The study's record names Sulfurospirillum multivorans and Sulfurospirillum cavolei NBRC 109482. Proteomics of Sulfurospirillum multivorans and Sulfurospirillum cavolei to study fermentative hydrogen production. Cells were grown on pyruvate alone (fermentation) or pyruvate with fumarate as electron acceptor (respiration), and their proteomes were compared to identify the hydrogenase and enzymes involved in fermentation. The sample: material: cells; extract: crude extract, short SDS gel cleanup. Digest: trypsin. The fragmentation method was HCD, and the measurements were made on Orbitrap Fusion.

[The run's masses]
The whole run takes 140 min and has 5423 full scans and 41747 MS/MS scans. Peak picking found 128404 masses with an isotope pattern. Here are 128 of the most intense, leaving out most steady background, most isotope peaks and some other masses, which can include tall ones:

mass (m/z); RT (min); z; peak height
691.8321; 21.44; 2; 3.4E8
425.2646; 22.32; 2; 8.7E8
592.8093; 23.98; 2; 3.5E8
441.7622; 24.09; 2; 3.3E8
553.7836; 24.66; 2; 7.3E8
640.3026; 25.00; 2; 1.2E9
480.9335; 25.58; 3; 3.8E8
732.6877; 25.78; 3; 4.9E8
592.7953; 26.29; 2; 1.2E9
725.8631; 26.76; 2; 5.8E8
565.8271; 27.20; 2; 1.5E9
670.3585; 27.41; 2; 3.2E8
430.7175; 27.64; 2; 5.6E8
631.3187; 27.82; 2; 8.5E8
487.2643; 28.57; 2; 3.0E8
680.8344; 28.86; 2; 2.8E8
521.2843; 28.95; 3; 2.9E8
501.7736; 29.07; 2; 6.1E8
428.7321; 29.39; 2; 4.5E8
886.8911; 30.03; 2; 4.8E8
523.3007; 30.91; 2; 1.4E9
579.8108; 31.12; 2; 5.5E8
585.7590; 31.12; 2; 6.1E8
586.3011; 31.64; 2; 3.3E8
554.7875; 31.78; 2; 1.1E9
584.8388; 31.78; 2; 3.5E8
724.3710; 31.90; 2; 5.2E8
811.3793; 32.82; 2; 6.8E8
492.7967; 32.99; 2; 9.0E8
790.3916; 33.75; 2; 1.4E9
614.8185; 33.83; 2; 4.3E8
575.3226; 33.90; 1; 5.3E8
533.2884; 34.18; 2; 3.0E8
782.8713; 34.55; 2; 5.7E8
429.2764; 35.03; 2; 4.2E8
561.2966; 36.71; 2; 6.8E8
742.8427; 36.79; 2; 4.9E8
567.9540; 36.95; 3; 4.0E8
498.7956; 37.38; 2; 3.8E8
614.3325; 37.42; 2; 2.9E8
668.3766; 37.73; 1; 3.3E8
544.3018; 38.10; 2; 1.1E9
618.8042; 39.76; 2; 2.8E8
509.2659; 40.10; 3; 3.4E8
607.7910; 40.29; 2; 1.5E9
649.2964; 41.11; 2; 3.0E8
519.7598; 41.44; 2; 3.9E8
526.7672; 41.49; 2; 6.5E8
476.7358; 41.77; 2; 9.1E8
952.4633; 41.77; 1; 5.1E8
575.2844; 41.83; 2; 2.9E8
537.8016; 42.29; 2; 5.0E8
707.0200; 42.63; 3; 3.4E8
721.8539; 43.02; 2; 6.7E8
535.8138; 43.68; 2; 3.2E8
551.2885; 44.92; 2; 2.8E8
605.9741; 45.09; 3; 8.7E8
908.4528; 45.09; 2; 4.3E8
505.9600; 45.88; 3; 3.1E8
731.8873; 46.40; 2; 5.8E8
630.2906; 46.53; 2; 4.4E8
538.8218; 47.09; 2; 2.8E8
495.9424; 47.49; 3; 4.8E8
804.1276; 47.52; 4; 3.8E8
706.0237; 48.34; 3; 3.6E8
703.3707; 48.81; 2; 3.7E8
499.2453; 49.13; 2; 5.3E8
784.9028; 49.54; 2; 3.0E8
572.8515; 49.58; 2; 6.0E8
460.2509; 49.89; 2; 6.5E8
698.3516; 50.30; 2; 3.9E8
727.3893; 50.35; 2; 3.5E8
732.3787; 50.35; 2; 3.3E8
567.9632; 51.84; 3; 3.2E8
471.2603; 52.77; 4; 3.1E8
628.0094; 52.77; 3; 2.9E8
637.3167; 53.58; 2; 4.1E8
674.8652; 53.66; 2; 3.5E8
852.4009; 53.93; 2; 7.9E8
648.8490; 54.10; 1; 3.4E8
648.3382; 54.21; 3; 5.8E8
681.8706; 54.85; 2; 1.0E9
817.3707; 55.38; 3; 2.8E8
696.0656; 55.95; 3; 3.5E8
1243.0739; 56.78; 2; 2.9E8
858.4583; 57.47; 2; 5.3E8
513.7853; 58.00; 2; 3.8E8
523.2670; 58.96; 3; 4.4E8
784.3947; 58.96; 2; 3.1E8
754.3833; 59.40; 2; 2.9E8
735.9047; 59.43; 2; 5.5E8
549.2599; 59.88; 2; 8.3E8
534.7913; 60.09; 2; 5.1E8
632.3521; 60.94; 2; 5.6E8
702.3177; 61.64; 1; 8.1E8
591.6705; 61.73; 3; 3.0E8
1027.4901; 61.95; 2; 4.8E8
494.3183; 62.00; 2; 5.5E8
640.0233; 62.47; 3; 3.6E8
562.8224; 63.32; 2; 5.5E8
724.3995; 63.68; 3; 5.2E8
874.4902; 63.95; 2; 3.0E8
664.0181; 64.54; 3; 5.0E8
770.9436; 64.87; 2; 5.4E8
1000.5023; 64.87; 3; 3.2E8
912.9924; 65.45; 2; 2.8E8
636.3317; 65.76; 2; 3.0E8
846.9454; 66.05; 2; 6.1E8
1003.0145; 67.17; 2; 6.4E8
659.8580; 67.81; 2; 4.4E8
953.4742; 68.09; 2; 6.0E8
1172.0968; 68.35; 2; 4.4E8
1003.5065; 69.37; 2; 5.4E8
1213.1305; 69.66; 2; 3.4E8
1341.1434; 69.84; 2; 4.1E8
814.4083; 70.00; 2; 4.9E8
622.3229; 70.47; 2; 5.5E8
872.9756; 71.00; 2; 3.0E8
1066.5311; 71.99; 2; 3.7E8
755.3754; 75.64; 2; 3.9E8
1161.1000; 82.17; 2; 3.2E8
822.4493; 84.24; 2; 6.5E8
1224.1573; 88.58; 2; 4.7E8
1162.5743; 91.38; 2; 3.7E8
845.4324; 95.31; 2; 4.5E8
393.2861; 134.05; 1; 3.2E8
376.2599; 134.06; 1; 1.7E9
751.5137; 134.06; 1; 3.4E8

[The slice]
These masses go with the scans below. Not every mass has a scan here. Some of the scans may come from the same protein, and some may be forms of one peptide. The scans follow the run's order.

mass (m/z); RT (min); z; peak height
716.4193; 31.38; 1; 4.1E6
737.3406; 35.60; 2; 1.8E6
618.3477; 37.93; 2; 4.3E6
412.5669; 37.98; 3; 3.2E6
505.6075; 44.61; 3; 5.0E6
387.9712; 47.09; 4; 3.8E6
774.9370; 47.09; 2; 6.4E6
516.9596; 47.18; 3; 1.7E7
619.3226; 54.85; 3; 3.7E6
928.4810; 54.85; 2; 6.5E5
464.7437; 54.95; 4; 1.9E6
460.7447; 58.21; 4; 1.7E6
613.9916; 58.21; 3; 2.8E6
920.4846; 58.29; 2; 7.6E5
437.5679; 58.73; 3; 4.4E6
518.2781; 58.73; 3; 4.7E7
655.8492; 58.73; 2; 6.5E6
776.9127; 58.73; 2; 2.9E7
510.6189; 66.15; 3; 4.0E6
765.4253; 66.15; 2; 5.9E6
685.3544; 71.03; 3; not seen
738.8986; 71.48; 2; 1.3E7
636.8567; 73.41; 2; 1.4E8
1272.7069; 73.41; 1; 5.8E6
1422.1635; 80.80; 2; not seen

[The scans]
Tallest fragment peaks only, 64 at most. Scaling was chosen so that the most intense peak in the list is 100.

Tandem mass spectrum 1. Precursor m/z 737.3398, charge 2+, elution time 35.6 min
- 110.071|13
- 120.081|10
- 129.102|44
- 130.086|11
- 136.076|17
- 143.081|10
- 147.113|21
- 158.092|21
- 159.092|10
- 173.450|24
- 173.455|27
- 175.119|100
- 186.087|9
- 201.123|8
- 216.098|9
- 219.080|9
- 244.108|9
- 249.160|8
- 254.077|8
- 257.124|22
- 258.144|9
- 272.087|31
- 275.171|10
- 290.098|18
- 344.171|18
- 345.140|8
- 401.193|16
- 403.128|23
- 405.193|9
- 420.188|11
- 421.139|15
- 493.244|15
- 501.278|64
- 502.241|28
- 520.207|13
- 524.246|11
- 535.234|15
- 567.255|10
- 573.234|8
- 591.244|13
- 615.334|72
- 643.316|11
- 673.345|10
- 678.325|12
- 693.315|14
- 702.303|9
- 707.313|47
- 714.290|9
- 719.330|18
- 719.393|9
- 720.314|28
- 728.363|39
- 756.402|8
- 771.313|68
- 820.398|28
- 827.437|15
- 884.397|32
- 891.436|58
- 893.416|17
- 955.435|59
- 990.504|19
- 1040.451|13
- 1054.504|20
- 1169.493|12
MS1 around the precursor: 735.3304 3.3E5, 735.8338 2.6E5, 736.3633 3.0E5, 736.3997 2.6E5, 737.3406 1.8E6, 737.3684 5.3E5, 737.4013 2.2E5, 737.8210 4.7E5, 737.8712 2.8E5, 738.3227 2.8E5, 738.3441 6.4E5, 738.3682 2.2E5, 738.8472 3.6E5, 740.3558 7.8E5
Peak identities: -
Best candidate: unknown

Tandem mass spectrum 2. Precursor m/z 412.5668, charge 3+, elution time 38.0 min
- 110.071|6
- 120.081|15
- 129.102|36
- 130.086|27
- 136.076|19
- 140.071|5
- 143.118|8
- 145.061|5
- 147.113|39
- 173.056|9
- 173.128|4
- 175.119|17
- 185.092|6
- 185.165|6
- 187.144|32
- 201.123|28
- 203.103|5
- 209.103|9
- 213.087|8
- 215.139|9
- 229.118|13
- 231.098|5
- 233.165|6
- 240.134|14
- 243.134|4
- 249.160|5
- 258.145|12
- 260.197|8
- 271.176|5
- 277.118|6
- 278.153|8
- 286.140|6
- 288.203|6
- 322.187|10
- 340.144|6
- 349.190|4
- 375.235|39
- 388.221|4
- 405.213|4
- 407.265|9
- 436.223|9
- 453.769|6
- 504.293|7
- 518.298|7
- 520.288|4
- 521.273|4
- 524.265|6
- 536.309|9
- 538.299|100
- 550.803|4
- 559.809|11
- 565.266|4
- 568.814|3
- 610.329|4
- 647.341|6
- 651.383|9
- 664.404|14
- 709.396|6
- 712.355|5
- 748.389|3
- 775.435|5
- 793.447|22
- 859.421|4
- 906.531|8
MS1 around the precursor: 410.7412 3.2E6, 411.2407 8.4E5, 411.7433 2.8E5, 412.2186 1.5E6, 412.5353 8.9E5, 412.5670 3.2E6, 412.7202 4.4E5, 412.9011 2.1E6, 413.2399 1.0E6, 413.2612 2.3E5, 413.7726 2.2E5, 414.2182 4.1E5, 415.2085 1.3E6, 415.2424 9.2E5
Peak identities: Imm-F = 120.08 | y1-H2O = 129.10 | y1-NH3 = 130.09 | y1 = 147.11 | a2 = 201.12 | b2 = 229.12 | y2 = 260.20 | y6-H2O++ = 388.22 | int. KEF = 405.21 | y3 = 407.27 | y7++ = 453.77 | y8++ = 504.29 | y4-H2O = 518.30 | y4 = 536.31 | y9-H2O++ = 559.81 | y9++ = 568.81 | y5 = 664.40 | y6-H2O = 775.44 | y6 = 793.45 | y7 = 906.53
Best candidate: VETLEKEFIK
How sure: 99%
From: 3-amino-5-hydroxybenzoic acid synthase family protein (SMUL_1930, A0AA86E021)

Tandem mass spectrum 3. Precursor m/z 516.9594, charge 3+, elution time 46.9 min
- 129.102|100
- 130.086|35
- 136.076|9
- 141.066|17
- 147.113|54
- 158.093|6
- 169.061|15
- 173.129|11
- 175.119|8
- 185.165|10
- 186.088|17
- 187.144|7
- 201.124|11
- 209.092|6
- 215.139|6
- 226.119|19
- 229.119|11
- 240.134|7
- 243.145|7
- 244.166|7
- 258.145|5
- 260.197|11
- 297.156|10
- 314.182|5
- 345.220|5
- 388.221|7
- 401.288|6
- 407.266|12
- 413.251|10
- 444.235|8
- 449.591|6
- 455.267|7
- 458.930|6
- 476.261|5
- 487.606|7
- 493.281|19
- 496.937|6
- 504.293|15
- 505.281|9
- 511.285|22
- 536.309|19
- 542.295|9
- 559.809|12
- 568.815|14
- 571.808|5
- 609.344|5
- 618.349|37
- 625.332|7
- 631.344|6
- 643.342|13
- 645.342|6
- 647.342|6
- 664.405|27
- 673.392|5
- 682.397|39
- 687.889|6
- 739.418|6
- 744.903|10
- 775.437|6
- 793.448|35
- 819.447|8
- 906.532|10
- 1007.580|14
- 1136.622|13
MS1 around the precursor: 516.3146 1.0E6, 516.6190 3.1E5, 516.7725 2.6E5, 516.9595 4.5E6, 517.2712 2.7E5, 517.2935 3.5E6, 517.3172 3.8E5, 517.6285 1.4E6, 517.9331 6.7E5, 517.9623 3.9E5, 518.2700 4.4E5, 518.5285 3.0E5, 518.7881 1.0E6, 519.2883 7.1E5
Relative to scan 2, the neutral mass is about 313.18 Da heavier. The peaks in common include that scan's y2, y3, y4, y5, y6, y7, y8++ and y9++. Shifted by that mass: scan 2's b2 to 542.30 (b5 here).
Peak identities: y1-H2O = 129.10 | y1-NH3 = 130.09 | y1 = 147.11 | a2 = 158.09 | b2-NH3 = 169.06 | b2 = 186.09 | int. TL-CO = 187.14 | int. VE-CO = 201.12 | int. TL = 215.14 | int. VE = 229.12 | int. EK-H2O = 240.13 | int. NK = 243.15 | int. EK = 258.15 | y2 = 260.20 | b3-NH3 = 297.16 | b3 = 314.18 | y6-H2O++ = 388.22 | y3 = 407.27 | b4 = 413.25 | y11+++ = 455.27 | y12+++ = 493.28 | y8++ = 504.29 | precursor-NH3+++ = 511.29 | y4 = 536.31 | b5 = 542.30 | y9-H2O++ = 559.81 | y9++ = 568.82 | b10++ = 571.81 | y10-H2O++ = 609.34 | y10++ = 618.35 | b6-H2O = 625.33 | b6 = 643.34 | b11++ = 645.34 | y5 = 664.41 | y11-H2O++ = 673.39 | y11++ = 682.40 | y12++ = 739.42 | y6-H2O = 775.44 | y6 = 793.45 | y7 = 906.53 | y8 = 1007.58 | y9 = 1136.62
Best candidate: ANKVETLEKEFIK
How sure: 99%
From: 3-amino-5-hydroxybenzoic acid synthase family protein (SMUL_1930, A0AA86E021)

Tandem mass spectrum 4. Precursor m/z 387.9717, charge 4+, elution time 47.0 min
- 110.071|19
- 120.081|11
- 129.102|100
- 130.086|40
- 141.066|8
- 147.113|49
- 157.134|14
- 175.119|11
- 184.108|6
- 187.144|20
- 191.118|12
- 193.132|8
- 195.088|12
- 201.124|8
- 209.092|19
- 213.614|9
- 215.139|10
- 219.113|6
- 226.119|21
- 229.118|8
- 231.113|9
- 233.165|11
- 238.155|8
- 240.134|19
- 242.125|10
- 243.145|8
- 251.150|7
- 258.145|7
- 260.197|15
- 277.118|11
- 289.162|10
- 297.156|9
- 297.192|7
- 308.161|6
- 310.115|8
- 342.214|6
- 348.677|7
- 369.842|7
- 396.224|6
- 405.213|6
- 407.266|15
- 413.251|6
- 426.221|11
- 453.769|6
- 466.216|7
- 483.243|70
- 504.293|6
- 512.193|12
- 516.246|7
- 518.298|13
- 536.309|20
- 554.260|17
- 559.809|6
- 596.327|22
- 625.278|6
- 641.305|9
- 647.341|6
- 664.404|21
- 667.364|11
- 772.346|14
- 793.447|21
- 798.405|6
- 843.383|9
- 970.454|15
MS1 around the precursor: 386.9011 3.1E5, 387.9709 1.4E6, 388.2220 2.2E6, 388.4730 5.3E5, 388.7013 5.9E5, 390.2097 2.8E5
Same neutral mass as scan 3, at another charge and at about the same time. Shared peaks include that scan's b4, y1, y2, y3, y4, y5, y6 and y8++.
Peak identities: Imm-F = 120.08 | y1-H2O = 129.10 | y1-NH3 = 130.09 | y1 = 147.11 | y2 = 260.20 | b3-NH3 = 297.16 | int. NKV = 342.21 | b4-NH3 = 396.22 | int. KEF = 405.21 | y3 = 407.27 | b4 = 413.25 | y7++ = 453.77 | y8++ = 504.29 | y4-H2O = 518.30 | y4 = 536.31 | y9-H2O++ = 559.81 | y5 = 664.40 | y6 = 793.45
Best candidate: ANKVETLEKEFIK
How sure: 99%
From: 3-amino-5-hydroxybenzoic acid synthase family protein (SMUL_1930, A0AA86E021)
Probably mixed in: LAFLHGDMAIGHNR/4 at m/z 388.70, with y1 = 175.12 | y2 = 289.16 | y3 = 426.22 | y4 = 483.24 | y5 = 596.33 | y6 = 667.36 | y7 = 798.41 | y9 = 970.45

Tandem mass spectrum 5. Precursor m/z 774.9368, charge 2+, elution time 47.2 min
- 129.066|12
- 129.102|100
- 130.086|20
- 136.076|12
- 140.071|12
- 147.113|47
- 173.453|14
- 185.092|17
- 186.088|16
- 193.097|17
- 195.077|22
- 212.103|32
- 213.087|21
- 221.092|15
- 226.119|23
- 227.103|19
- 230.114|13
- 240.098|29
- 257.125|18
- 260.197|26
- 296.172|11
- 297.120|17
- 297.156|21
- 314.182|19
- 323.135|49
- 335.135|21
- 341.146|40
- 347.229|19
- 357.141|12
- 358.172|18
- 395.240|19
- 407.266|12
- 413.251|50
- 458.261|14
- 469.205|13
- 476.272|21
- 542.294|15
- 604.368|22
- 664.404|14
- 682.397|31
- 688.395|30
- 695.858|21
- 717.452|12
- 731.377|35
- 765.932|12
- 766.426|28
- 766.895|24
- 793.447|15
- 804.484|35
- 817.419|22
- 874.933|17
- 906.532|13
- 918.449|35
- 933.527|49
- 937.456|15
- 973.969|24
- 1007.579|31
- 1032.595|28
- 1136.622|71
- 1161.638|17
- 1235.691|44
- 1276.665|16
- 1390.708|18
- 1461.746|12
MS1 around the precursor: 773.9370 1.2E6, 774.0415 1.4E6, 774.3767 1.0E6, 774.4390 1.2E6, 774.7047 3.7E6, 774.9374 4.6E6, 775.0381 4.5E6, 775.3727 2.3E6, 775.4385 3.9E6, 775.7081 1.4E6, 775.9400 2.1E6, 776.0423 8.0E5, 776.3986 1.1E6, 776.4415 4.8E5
Same neutral mass as scan 4, in a different charge state and at about the same time. The peaks in common include scan 4's b4, y1, y2, y3, y5 and y6.
Peak identities: y1-H2O = 129.10 | y1-NH3 = 130.09 | y1 = 147.11 | b2 = 186.09 | y2 = 260.20 | b3-H2O = 296.17 | b3-NH3 = 297.16 | b3 = 314.18 | b4-H2O = 395.24 | y3 = 407.27 | b4 = 413.25 | int. KVET = 458.26 | b5 = 542.29 | y5 = 664.40 | y11++ = 682.40 | precursor-H2O++ = 765.93 | precursor-NH3++ = 766.43 | y6 = 793.45 | y7 = 906.53 | y8 = 1007.58 | y9 = 1136.62 | y10 = 1235.69
Best candidate: ANKVETLEKEFIK
How sure: 99%
From: 3-amino-5-hydroxybenzoic acid synthase family protein (SMUL_1930, A0AA86E021)
Probably mixed in: ETQQSDTAANDEVESLKESLK/3 at m/z 774.71, with y3 = 347.23 | y4 = 476.27 | y5 = 604.37 | y6 = 717.45 | y7 = 804.48 | y8 = 933.53 | y9 = 1032.60 | y10 = 1161.64 | y11 = 1276.67 | y12 = 1390.71 | y13 = 1461.75

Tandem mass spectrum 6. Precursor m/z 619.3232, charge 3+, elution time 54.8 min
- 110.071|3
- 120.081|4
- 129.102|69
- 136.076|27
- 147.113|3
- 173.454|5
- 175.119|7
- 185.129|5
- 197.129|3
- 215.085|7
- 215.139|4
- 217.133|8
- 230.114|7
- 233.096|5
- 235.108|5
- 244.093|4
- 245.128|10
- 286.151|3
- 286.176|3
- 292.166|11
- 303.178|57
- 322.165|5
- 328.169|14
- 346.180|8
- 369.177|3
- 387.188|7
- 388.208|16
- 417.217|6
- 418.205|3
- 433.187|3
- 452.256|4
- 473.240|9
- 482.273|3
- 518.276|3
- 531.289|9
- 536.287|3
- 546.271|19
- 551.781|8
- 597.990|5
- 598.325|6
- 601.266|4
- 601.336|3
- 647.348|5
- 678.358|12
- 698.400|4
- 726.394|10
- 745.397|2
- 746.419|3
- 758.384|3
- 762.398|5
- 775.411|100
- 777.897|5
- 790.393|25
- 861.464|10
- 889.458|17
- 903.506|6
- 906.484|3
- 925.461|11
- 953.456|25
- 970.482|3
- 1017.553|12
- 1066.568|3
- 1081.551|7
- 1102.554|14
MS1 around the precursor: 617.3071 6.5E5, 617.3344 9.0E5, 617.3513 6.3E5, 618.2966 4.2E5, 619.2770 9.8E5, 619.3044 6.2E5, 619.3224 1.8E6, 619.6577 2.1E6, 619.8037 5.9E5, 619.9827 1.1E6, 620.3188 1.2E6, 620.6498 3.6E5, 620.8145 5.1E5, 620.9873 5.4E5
Peak identities: Imm-F = 120.08 | Imm-Y = 136.08 | y1 = 175.12 | int. PF-CO = 217.13 | int. DQ = 244.09 | int. PF = 245.13 | y2-NH3 = 286.15 | int. YK = 292.17 | y2 = 303.18 | b5++ = 322.17 | b6-NH3++ = 387.19 | y6++ = 388.21 | y3 = 418.21 | b3 = 433.19 | y7++ = 452.26 | int. PFID = 473.24 | b4-CH4SO = 482.27 | a4 = 518.28 | y4 = 531.29 | int. PFYK = 536.29 | b4 = 546.27 | precursor-CH4SO+++ = 597.99 | precursor-CH4SO+++ isotope = 598.33 | y5 = 678.36 | b6-CH4SO = 726.39 | y6-NH3 = 758.38 | a6 = 762.40 | y6 = 775.41 | b6 = 790.39 | b7-CH4SO = 889.46 | y7 = 903.51 | a7 = 925.46 | b7 = 953.46 | b8-CH4SO = 1017.55 | y8 = 1066.57 | b8 = 1081.55
Best candidate: M(ox)REIPFYKPFIDQR
How sure: 99%
From: 3-amino-5-hydroxybenzoic acid synthase family protein (SMUL_1930, A0AA86E021)

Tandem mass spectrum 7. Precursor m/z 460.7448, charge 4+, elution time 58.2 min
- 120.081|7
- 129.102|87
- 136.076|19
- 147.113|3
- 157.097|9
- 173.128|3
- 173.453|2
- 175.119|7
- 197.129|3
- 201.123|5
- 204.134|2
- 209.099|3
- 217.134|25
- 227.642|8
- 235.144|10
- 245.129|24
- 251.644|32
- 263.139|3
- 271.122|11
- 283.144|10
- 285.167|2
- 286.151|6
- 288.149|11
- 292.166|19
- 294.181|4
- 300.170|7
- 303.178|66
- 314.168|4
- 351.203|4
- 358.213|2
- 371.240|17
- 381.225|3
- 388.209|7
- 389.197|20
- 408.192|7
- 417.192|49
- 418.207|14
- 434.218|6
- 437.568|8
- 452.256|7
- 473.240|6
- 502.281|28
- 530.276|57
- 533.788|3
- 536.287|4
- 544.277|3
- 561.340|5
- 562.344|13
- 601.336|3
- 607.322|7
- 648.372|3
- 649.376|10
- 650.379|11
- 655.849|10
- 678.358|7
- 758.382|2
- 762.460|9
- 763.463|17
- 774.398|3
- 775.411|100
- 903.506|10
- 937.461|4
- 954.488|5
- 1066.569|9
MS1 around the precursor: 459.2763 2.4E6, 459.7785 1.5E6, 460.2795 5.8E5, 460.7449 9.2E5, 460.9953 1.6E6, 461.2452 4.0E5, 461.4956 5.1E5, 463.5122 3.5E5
Compared with scan 6, this peptide measures about 16.00 Da lighter. The peaks in common include scan 6's y2, y3, y5, y6, y6++, y7, y7++ and y8. Moved by the same mass, divided by the ion's charge: that scan's b3 to 417.19, b4 to 530.28, b5++ to 314.17, b6 to 774.40, b7 to 937.46.
Peak identities: Imm-F = 120.08 | Imm-Y = 136.08 | y1 = 175.12 | b3++ = 209.10 | int. PF-CO = 217.13 | int. PF = 245.13 | b2-NH3 = 271.12 | y2-H2O = 285.17 | y2-NH3 = 286.15 | b2 = 288.15 | int. YK = 292.17 | y2 = 303.18 | b5++ = 314.17 | int. IPF = 358.21 | y6++ = 388.21 | a3 = 389.20 | int. PFY = 408.19 | b3 = 417.19 | y3 = 418.21 | y10+++ = 437.57 | y7++ = 452.26 | int. PFID = 473.24 | a4 = 502.28 | b4 = 530.28 | y8++ = 533.79 | int. PFYK = 536.29 | y9++ = 607.32 | y10++ = 655.85 | y5 = 678.36 | y6-NH3 = 758.38 | b6 = 774.40 | y6 = 775.41 | y7 = 903.51 | b7 = 937.46 | y8 = 1066.57
Best candidate: MREIPFYKPFIDQR
How sure: 99%
From: 3-amino-5-hydroxybenzoic acid synthase family protein (SMUL_1930, A0AA86E021)

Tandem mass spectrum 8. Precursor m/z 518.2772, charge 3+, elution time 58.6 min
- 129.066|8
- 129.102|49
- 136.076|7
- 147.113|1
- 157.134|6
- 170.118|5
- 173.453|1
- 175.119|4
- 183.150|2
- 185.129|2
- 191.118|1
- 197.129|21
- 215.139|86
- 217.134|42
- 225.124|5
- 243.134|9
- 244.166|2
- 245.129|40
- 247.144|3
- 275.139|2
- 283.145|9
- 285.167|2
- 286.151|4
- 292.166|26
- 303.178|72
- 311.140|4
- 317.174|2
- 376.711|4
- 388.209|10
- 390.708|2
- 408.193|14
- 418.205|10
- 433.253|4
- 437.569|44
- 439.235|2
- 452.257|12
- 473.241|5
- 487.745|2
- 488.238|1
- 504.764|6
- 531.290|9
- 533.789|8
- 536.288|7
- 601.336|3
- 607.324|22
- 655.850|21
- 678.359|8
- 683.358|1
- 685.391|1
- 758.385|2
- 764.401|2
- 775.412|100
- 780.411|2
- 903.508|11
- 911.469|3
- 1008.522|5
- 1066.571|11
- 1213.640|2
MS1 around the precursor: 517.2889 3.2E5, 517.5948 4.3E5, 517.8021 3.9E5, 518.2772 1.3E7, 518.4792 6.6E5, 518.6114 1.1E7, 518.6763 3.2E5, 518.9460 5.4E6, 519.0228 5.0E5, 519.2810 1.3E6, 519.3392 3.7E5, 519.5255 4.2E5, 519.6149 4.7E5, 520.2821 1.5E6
Against scan 7, this peptide measures about 287.14 Da lighter. Shared peaks include scan 7's y6++, y7, y7++, y8, y8++, y9++, y10++ and y10+++. Moved by the same mass: that scan's b4 to 243.13 (b2 here).
Peak identities: Imm-Y = 136.08 | y1 = 175.12 | a2 = 215.14 | int. PF-CO = 217.13 | b2-H2O = 225.12 | b2 = 243.13 | int. PF = 245.13 | int. FY-CO = 283.15 | y2-H2O = 285.17 | y2-NH3 = 286.15 | int. YK = 292.17 | y2 = 303.18 | int. FY = 311.14 | y6++ = 388.21 | int. PFY = 408.19 | y3 = 418.21 | y10+++ = 437.57 | int. FYK = 439.24 | y7++ = 452.26 | int. PFID = 473.24 | y4 = 531.29 | y8++ = 533.79 | int. PFYK = 536.29 | y9++ = 607.32 | y10++ = 655.85 | y5 = 678.36 | y6-NH3 = 758.39 | y6 = 775.41 | int. PFYKPF = 780.41 | y7 = 903.51 | y8 = 1066.57 | y9 = 1213.64
Best candidate: EIPFYKPFIDQR
How sure: 99%
From: 3-amino-5-hydroxybenzoic acid synthase family protein (SMUL_1930, A0AA86E021)

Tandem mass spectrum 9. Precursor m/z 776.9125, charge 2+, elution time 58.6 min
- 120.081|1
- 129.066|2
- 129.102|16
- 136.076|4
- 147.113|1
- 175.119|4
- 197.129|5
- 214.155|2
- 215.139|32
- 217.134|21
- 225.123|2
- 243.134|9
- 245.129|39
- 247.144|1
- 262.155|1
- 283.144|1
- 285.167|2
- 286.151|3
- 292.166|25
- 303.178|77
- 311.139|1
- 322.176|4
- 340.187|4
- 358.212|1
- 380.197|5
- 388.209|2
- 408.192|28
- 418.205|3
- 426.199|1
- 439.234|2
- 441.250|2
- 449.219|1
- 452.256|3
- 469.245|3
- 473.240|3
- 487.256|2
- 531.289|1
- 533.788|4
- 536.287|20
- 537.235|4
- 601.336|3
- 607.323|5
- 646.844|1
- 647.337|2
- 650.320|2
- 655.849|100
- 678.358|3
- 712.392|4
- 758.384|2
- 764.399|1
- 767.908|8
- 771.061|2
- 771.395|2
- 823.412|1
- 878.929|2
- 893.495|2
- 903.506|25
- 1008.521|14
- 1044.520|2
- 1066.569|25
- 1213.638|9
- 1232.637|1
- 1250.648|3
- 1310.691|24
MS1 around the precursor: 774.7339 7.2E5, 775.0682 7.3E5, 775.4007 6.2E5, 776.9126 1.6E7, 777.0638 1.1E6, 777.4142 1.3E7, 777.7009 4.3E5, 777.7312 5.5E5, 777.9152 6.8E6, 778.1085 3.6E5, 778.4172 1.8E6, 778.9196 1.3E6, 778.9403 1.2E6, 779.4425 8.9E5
Same neutral mass as scan 8, at another charge and at about the same time. The peaks in common include scan 8's y6++, y7, y7++, y8, y8++, y9, y9++ and y10++.
Peak identities: Imm-F = 120.08 | Imm-Y = 136.08 | y1 = 175.12 | a2 = 215.14 | int. PF-CO = 217.13 | b2-H2O = 225.12 | b2 = 243.13 | int. PF = 245.13 | int. FY-CO = 283.14 | y2-H2O = 285.17 | y2-NH3 = 286.15 | int. YK = 292.17 | y2 = 303.18 | int. FY = 311.14 | b3-H2O = 322.18 | b3 = 340.19 | int. IPF = 358.21 | y6++ = 388.21 | int. PFY = 408.19 | y3 = 418.21 | int. FYK = 439.23 | y7++ = 452.26 | b4-H2O = 469.25 | int. PFID = 473.24 | b4 = 487.26 | y4 = 531.29 | y8++ = 533.79 | int. PFYK = 536.29 | y9++ = 607.32 | y10-H2O++ = 646.84 | y10-NH3++ = 647.34 | b5 = 650.32 | y10++ = 655.85 | y5 = 678.36 | y11++ = 712.39 | y6-NH3 = 758.38 | precursor-H2O++ = 767.91 | y7 = 903.51 | y8 = 1066.57 | y9 = 1213.64 | b10-H2O = 1232.64 | b10 = 1250.65 | y10 = 1310.69
Best candidate: EIPFYKPFIDQR
How sure: 99%
From: 3-amino-5-hydroxybenzoic acid synthase family protein (SMUL_1930, A0AA86E021)

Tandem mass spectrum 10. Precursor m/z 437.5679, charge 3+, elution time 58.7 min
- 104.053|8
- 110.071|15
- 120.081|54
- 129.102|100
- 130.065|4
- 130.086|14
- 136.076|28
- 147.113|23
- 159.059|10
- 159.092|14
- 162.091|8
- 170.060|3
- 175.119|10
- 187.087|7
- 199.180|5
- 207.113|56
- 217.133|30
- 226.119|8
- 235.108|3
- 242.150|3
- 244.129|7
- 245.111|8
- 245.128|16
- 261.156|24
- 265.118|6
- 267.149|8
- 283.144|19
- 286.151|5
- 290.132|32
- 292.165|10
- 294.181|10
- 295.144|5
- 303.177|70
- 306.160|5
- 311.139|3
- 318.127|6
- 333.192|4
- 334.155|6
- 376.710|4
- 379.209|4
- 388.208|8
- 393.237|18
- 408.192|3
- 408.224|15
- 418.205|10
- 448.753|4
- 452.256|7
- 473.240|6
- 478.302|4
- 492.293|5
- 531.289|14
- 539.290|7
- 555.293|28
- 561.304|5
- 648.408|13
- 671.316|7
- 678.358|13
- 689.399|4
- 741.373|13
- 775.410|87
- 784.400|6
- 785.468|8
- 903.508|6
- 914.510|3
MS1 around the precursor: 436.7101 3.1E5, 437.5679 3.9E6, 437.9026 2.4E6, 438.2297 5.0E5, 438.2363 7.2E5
Compared with scan 8, this peptide measures about 242.13 Da lighter. The two peak together, so the shorter may have broken off the longer in the ion source. The peaks in common include that scan's y2, y3, y4, y5, y6, y6++, y7 and y7++.
Peak identities: Imm-F = 120.08 | Imm-Y = 136.08 | y1 = 175.12 | a2 = 217.13 | b2 = 245.13 | y2-NH3 = 286.15 | y2 = 303.18 | y6++ = 388.21 | b3 = 408.19 | y3 = 418.21 | y7++ = 452.26 | int. PFID = 473.24 | y4 = 531.29 | y5 = 678.36 | y6 = 775.41 | y7 = 903.51
Best candidate: PFYKPFIDQR
How sure: 99%
From: 3-amino-5-hydroxybenzoic acid synthase family protein (SMUL_1930, A0AA86E021)

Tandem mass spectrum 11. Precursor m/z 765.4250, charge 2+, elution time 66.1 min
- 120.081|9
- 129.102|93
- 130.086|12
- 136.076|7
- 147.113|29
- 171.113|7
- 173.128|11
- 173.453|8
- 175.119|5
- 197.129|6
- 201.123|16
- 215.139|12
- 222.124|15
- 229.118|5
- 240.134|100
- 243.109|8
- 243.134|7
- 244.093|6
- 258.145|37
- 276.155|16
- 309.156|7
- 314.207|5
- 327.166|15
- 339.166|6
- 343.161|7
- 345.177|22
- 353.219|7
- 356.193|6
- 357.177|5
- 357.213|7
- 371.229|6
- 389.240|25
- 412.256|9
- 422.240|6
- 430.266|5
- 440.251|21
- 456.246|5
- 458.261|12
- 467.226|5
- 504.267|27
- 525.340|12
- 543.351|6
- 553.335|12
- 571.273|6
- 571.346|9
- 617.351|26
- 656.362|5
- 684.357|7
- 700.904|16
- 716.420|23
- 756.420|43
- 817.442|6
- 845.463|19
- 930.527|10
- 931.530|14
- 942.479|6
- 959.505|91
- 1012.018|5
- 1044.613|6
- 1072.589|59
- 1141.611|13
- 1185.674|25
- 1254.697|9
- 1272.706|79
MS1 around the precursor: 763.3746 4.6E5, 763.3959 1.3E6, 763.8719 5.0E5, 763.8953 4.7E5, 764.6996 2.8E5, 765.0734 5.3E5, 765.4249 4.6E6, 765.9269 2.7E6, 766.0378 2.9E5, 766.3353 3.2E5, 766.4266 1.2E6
Peak identities: y1-H2O = 129.10 | y1-NH3 = 130.09 | y1 = 147.11 | int. SL-CO = 173.13 | int. SL = 201.12 | int. LE-CO = 215.14 | int. EV = 229.12 | b2-H2O = 240.13 | int. LE = 243.13 | int. NE = 244.09 | b2 = 258.15 | y2 = 276.16 | int. SLI = 314.21 | b3-H2O = 327.17 | int. INE-H2O = 339.17 | int. NEV = 343.16 | b3 = 345.18 | int. INE = 357.18 | y3-H2O = 371.23 | y3 = 389.24 | a4 = 430.27 | b4-H2O = 440.25 | int. INEV = 456.25 | b4 = 458.26 | y4 = 504.27 | a5 = 543.35 | b5-H2O = 553.34 | b5 = 571.35 | y5 = 617.35 | y12++ = 700.90 | y6 = 716.42 | precursor-H2O++ = 756.42 | y7 = 845.46 | y8-NH3 = 942.48 | y8 = 959.51 | y9 = 1072.59 | b10 = 1141.61 | y10 = 1185.67 | b11 = 1254.70 | y11 = 1272.71
Best candidate: EKSLINEVLDLEK
How sure: 99%
From: 3-amino-5-hydroxybenzoic acid synthase family protein (SMUL_1930, A0AA86E021)

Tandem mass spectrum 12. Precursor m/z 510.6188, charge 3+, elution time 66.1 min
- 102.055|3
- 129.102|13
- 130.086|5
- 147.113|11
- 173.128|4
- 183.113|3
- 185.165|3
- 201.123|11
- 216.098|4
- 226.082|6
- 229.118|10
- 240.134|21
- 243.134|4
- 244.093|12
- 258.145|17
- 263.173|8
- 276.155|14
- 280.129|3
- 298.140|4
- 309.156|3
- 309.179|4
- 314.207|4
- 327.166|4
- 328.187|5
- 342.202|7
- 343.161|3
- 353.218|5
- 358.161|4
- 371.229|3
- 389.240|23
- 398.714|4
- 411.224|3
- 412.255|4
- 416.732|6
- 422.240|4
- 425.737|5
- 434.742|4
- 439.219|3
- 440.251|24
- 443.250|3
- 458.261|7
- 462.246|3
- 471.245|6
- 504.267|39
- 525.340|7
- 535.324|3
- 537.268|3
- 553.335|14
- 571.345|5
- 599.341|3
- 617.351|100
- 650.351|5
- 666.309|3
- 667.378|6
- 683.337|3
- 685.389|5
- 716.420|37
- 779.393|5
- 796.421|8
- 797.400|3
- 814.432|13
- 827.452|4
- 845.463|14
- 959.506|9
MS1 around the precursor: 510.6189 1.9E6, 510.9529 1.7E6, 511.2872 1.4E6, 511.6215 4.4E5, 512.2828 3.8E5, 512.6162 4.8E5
Same neutral mass as scan 11, at another charge and at about the same time. The peaks in common include that scan's y1, y2, y3, y4, y5, y6, y7 and y8.
Peak identities: a1 = 102.06 | y1-H2O = 129.10 | y1-NH3 = 130.09 | y1 = 147.11 | int. SL-CO = 173.13 | int. SL-H2O = 183.11 | int. SL = 201.12 | int. NE-CO = 216.10 | int. NE-H2O = 226.08 | int. EV = 229.12 | b2-H2O = 240.13 | int. LE = 243.13 | int. NE = 244.09 | b2 = 258.15 | y2 = 276.16 | y5++ = 309.18 | int. SLI = 314.21 | b3-H2O = 327.17 | int. VLD = 328.19 | int. EVL = 342.20 | int. NEV = 343.16 | int. DLE = 358.16 | y3-H2O = 371.23 | y3 = 389.24 | b7-H2O++ = 398.71 | b4-H2O = 440.25 | b4 = 458.26 | int. LDLE = 471.25 | y4 = 504.27 | b5-H2O = 553.34 | b5 = 571.35 | y5-H2O = 599.34 | y5 = 617.35 | b6-H2O = 667.38 | b6 = 685.39 | y6 = 716.42 | b7-H2O = 796.42 | b7-NH3 = 797.40 | b7 = 814.43 | y7-H2O = 827.45 | y7 = 845.46 | y8 = 959.51
Best candidate: EKSLINEVLDLEK
How sure: 99%
From: 3-amino-5-hydroxybenzoic acid synthase family protein (SMUL_1930, A0AA86E021)

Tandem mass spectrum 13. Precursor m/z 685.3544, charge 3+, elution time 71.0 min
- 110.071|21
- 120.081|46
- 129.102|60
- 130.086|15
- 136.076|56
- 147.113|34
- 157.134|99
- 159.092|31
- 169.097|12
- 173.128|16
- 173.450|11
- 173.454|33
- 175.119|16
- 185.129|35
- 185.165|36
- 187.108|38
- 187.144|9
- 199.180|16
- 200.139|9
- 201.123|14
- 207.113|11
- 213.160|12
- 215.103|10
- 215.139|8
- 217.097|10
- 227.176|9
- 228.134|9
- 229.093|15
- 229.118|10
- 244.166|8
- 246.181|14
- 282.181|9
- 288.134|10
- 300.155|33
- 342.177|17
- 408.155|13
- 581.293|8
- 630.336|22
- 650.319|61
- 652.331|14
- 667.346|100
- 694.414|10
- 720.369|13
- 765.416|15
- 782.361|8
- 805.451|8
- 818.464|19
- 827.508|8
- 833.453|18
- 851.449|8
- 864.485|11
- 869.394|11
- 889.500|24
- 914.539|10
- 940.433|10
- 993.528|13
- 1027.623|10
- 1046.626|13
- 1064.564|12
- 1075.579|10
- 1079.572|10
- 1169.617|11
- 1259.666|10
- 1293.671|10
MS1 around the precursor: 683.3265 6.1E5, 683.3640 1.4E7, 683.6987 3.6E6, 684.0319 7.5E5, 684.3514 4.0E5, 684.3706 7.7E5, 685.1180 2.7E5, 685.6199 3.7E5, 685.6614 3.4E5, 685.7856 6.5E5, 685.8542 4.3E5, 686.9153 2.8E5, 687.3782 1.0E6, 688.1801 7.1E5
Peak identities: Imm-H = 110.07 | Imm-F = 120.08 | y1 = 175.12 | b7 = 720.37 | y8 = 782.36 | b8 = 833.45 | y9 = 869.39 | y10 = 940.43
Best candidate: HGIDSPLIPAIASGFGSGMAR
How sure: 85%
From: C_GCAxxG_C_C family protein (SMUL_3102, A0AA86DZF7)

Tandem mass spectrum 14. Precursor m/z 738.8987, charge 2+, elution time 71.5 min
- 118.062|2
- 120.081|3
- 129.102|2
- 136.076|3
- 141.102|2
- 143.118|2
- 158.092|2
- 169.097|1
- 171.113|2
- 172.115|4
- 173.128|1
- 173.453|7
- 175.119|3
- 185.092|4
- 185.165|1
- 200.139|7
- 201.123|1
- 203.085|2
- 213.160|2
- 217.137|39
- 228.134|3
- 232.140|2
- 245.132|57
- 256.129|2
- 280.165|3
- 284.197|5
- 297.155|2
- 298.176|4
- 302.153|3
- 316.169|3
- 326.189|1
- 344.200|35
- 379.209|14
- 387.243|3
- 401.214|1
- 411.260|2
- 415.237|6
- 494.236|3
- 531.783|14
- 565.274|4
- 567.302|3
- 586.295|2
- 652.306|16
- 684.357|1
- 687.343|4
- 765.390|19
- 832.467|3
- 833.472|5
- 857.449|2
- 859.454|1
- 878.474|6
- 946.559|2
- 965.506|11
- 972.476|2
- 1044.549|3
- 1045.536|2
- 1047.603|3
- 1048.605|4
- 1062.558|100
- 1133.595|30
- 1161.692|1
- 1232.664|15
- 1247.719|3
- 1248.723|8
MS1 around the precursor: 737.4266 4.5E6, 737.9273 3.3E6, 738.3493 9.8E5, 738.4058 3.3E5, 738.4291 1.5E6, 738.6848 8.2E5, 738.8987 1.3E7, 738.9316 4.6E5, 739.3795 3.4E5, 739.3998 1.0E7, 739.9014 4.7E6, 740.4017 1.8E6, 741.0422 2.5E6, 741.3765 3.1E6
Peak identities: Imm-F = 120.08 | int. AP-CO = 141.10 | int. VA-CO = 143.12 | y1-NH3 = 158.09 | int. AP = 169.10 | int. VA = 171.11 | int. SI-CO = 173.13 | y1 = 175.12 | int. PS = 185.09 | int. LV-CO = 185.17 | int. SI = 201.12 | int. LV = 213.16 | a2 = 217.14 | y2 = 232.14 | b2 = 245.13 | int. APS = 256.13 | int. PSI-H2O = 280.17 | int. LVA = 284.20 | int. PSI = 298.18 | b3-H2O = 326.19 | b3 = 344.20 | y3 = 379.21 | a4 = 387.24 | int. PSIL = 411.26 | b4 = 415.24 | y4 = 494.24 | y10++ = 531.78 | y5 = 565.27 | y11++ = 567.30 | y6 = 652.31 | y7 = 765.39 | y8 = 878.47 | y9 = 965.51 | y10-H2O = 1044.55 | y10-NH3 = 1045.54 | y10 = 1062.56 | y11 = 1133.60 | y12 = 1232.66
Best candidate: MLVAPSILSADFGR
How sure: 99%
From: Ribulose-phosphate 3-epimerase (rpe, A0AA86APX1)

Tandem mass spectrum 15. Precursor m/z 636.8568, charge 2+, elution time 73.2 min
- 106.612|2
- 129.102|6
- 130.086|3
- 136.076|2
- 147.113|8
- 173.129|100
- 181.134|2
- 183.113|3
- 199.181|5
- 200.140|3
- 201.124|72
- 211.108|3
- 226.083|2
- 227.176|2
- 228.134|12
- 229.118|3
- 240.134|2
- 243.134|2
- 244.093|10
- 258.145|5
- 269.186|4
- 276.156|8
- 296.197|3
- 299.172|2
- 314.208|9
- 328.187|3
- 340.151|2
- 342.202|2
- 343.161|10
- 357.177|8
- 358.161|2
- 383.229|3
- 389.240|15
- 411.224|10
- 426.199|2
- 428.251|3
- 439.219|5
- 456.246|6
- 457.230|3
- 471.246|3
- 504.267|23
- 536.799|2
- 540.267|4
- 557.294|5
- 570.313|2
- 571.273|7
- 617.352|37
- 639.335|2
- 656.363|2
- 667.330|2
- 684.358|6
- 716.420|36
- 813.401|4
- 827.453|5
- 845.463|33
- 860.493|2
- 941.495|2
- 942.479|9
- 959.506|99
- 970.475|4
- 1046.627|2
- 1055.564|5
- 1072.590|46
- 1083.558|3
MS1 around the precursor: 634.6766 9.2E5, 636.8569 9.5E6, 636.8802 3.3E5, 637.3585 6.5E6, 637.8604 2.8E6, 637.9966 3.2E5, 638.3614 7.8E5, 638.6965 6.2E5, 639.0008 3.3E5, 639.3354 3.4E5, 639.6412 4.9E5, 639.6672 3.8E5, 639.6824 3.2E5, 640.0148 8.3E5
Compared with scan 12, the neutral mass is about 257.14 Da lighter. The peaks in common include that scan's y1, y2, y3, y4, y5, y6, y7 and y8. Moved by the same mass: that scan's b4 to 201.12 (b2 here), b5 to 314.21 (b3 here), b6 to 428.25 (b4 here), b7 to 557.29 (b5 here).
Peak identities: y1-H2O = 129.10 | y1-NH3 = 130.09 | y1 = 147.11 | a2 = 173.13 | b2-H2O = 183.11 | int. LI-CO = 199.18 | int. IN-CO = 200.14 | b2 = 201.12 | int. EV-H2O = 211.11 | int. NE-H2O = 226.08 | int. LI = 227.18 | int. IN = 228.13 | int. EV = 229.12 | int. LE = 243.13 | int. NE = 244.09 | y2-H2O = 258.15 | y2 = 276.16 | b3-H2O = 296.20 | b3 = 314.21 | int. VLD = 328.19 | int. DLE-H2O = 340.15 | int. EVL = 342.20 | int. NEV = 343.16 | int. INE = 357.18 | int. DLE = 358.16 | y3 = 389.24 | b4-NH3 = 411.22 | b4 = 428.25 | int. INEV = 456.25 | int. EVLD = 457.23 | int. LDLE = 471.25 | y4 = 504.27 | y9++ = 536.80 | b5-NH3 = 540.27 | b5 = 557.29 | y5 = 617.35 | b6-NH3 = 639.34 | b6 = 656.36 | y6 = 716.42 | y7-H2O = 827.45 | y7 = 845.46 | y8-H2O = 941.50 | y8-NH3 = 942.48 | y8 = 959.51 | y9-NH3 = 1055.56 | y9 = 1072.59
Best candidate: SLINEVLDLEK
How sure: 99%
From: 3-amino-5-hydroxybenzoic acid synthase family protein (SMUL_1930, A0AA86E021)

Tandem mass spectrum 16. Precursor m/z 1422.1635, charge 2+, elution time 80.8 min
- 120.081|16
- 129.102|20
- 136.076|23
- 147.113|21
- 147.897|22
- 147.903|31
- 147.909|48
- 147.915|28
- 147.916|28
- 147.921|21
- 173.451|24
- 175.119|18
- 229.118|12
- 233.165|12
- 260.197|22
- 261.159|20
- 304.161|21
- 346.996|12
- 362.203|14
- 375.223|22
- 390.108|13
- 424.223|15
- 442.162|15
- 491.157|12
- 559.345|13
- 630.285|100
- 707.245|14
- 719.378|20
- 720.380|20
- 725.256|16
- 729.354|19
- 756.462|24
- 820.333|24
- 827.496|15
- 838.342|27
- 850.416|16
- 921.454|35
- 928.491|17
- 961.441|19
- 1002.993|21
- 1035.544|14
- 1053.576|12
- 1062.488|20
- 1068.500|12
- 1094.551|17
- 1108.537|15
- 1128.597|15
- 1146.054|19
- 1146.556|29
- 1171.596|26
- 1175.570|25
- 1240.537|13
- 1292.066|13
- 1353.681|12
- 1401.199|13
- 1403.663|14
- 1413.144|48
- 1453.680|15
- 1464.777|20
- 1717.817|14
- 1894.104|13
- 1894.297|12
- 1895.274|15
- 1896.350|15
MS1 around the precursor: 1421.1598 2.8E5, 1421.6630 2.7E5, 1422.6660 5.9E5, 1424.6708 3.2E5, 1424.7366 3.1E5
Peak identities: y1-H2O = 129.10 | Imm-Y = 136.08 | y1 = 147.11 | y2 = 260.20 | y3 = 375.22 | int. GC(cam)GD = 390.11 | y5 = 559.35 | b7-H2O = 707.25 | y6 = 719.38 | y6 isotope = 720.38 | b7 = 725.26 | b8-H2O = 820.33 | b8 = 838.34 | y7 = 850.42 | y8 = 921.45 | y21++ = 1094.55 | y10 = 1171.60
Best candidate: YTGC(cam)GDAISTVNGTAAMHLAMC(cam)ALDLK at M+2
How sure: 85%
Alternative assignments: YTGC(cam)GDAISTVN(deam)GTAAMHLAMC(cam)ALDLK at M+1 - 5%
From: 3-amino-5-hydroxybenzoic acid synthase family protein (SMUL_1930, A0AA86E021)

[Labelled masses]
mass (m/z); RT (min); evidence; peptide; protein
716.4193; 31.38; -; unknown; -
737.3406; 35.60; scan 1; unknown; -
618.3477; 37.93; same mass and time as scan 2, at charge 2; VETLEKEFIK; 3-amino-5-hydroxybenzoic acid synthase family protein (A0AA86E021)
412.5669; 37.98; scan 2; VETLEKEFIK; 3-amino-5-hydroxybenzoic acid synthase family protein (A0AA86E021)
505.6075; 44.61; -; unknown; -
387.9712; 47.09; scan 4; ANKVETLEKEFIK; 3-amino-5-hydroxybenzoic acid synthase family protein (A0AA86E021)
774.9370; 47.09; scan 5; ANKVETLEKEFIK; 3-amino-5-hydroxybenzoic acid synthase family protein (A0AA86E021)
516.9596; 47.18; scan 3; ANKVETLEKEFIK; 3-amino-5-hydroxybenzoic acid synthase family protein (A0AA86E021)
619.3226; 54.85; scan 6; M(ox)REIPFYKPFIDQR; 3-amino-5-hydroxybenzoic acid synthase family protein (A0AA86E021)
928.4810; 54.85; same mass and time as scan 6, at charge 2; M(ox)REIPFYKPFIDQR; 3-amino-5-hydroxybenzoic acid synthase family protein (A0AA86E021)
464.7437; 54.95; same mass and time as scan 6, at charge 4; M(ox)REIPFYKPFIDQR; 3-amino-5-hydroxybenzoic acid synthase family protein (A0AA86E021)
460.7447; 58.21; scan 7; MREIPFYKPFIDQR; 3-amino-5-hydroxybenzoic acid synthase family protein (A0AA86E021)
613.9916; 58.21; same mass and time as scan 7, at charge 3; MREIPFYKPFIDQR; 3-amino-5-hydroxybenzoic acid synthase family protein (A0AA86E021)
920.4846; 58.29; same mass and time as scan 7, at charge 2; MREIPFYKPFIDQR; 3-amino-5-hydroxybenzoic acid synthase family protein (A0AA86E021)
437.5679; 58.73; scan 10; PFYKPFIDQR; 3-amino-5-hydroxybenzoic acid synthase family protein (A0AA86E021)
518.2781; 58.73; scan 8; EIPFYKPFIDQR; 3-amino-5-hydroxybenzoic acid synthase family protein (A0AA86E021)
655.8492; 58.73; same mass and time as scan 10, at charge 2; PFYKPFIDQR; 3-amino-5-hydroxybenzoic acid synthase family protein (A0AA86E021)
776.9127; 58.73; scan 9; EIPFYKPFIDQR; 3-amino-5-hydroxybenzoic acid synthase family protein (A0AA86E021)
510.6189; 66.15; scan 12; EKSLINEVLDLEK; 3-amino-5-hydroxybenzoic acid synthase family protein (A0AA86E021)
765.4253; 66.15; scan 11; EKSLINEVLDLEK; 3-amino-5-hydroxybenzoic acid synthase family protein (A0AA86E021)
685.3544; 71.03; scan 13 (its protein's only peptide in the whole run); HGIDSPLIPAIASGFGSGMAR; C_GCAxxG_C_C family protein (A0AA86DZF7) (rests on one peptide)
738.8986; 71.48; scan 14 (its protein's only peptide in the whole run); MLVAPSILSADFGR; rpe (rests on one peptide)
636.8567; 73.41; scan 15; SLINEVLDLEK; 3-amino-5-hydroxybenzoic acid synthase family protein (A0AA86E021)
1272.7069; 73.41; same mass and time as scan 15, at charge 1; SLINEVLDLEK; 3-amino-5-hydroxybenzoic acid synthase family protein (A0AA86E021)
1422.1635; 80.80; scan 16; YTGC(cam)GDAISTVNGTAAMHLAMC(cam)ALDLK at M+2; 3-amino-5-hydroxybenzoic acid synthase family protein (A0AA86E021)

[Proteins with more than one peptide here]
- Scans 2, 3, 4, 5, 6, 7, 8, 9, 10, 11, 12, 15 and 16: 8 peptides of 3-amino-5-hydroxybenzoic acid synthase family protein (SMUL_1930, A0AA86E021). These scans cover residues 1-67 of its 377 residues.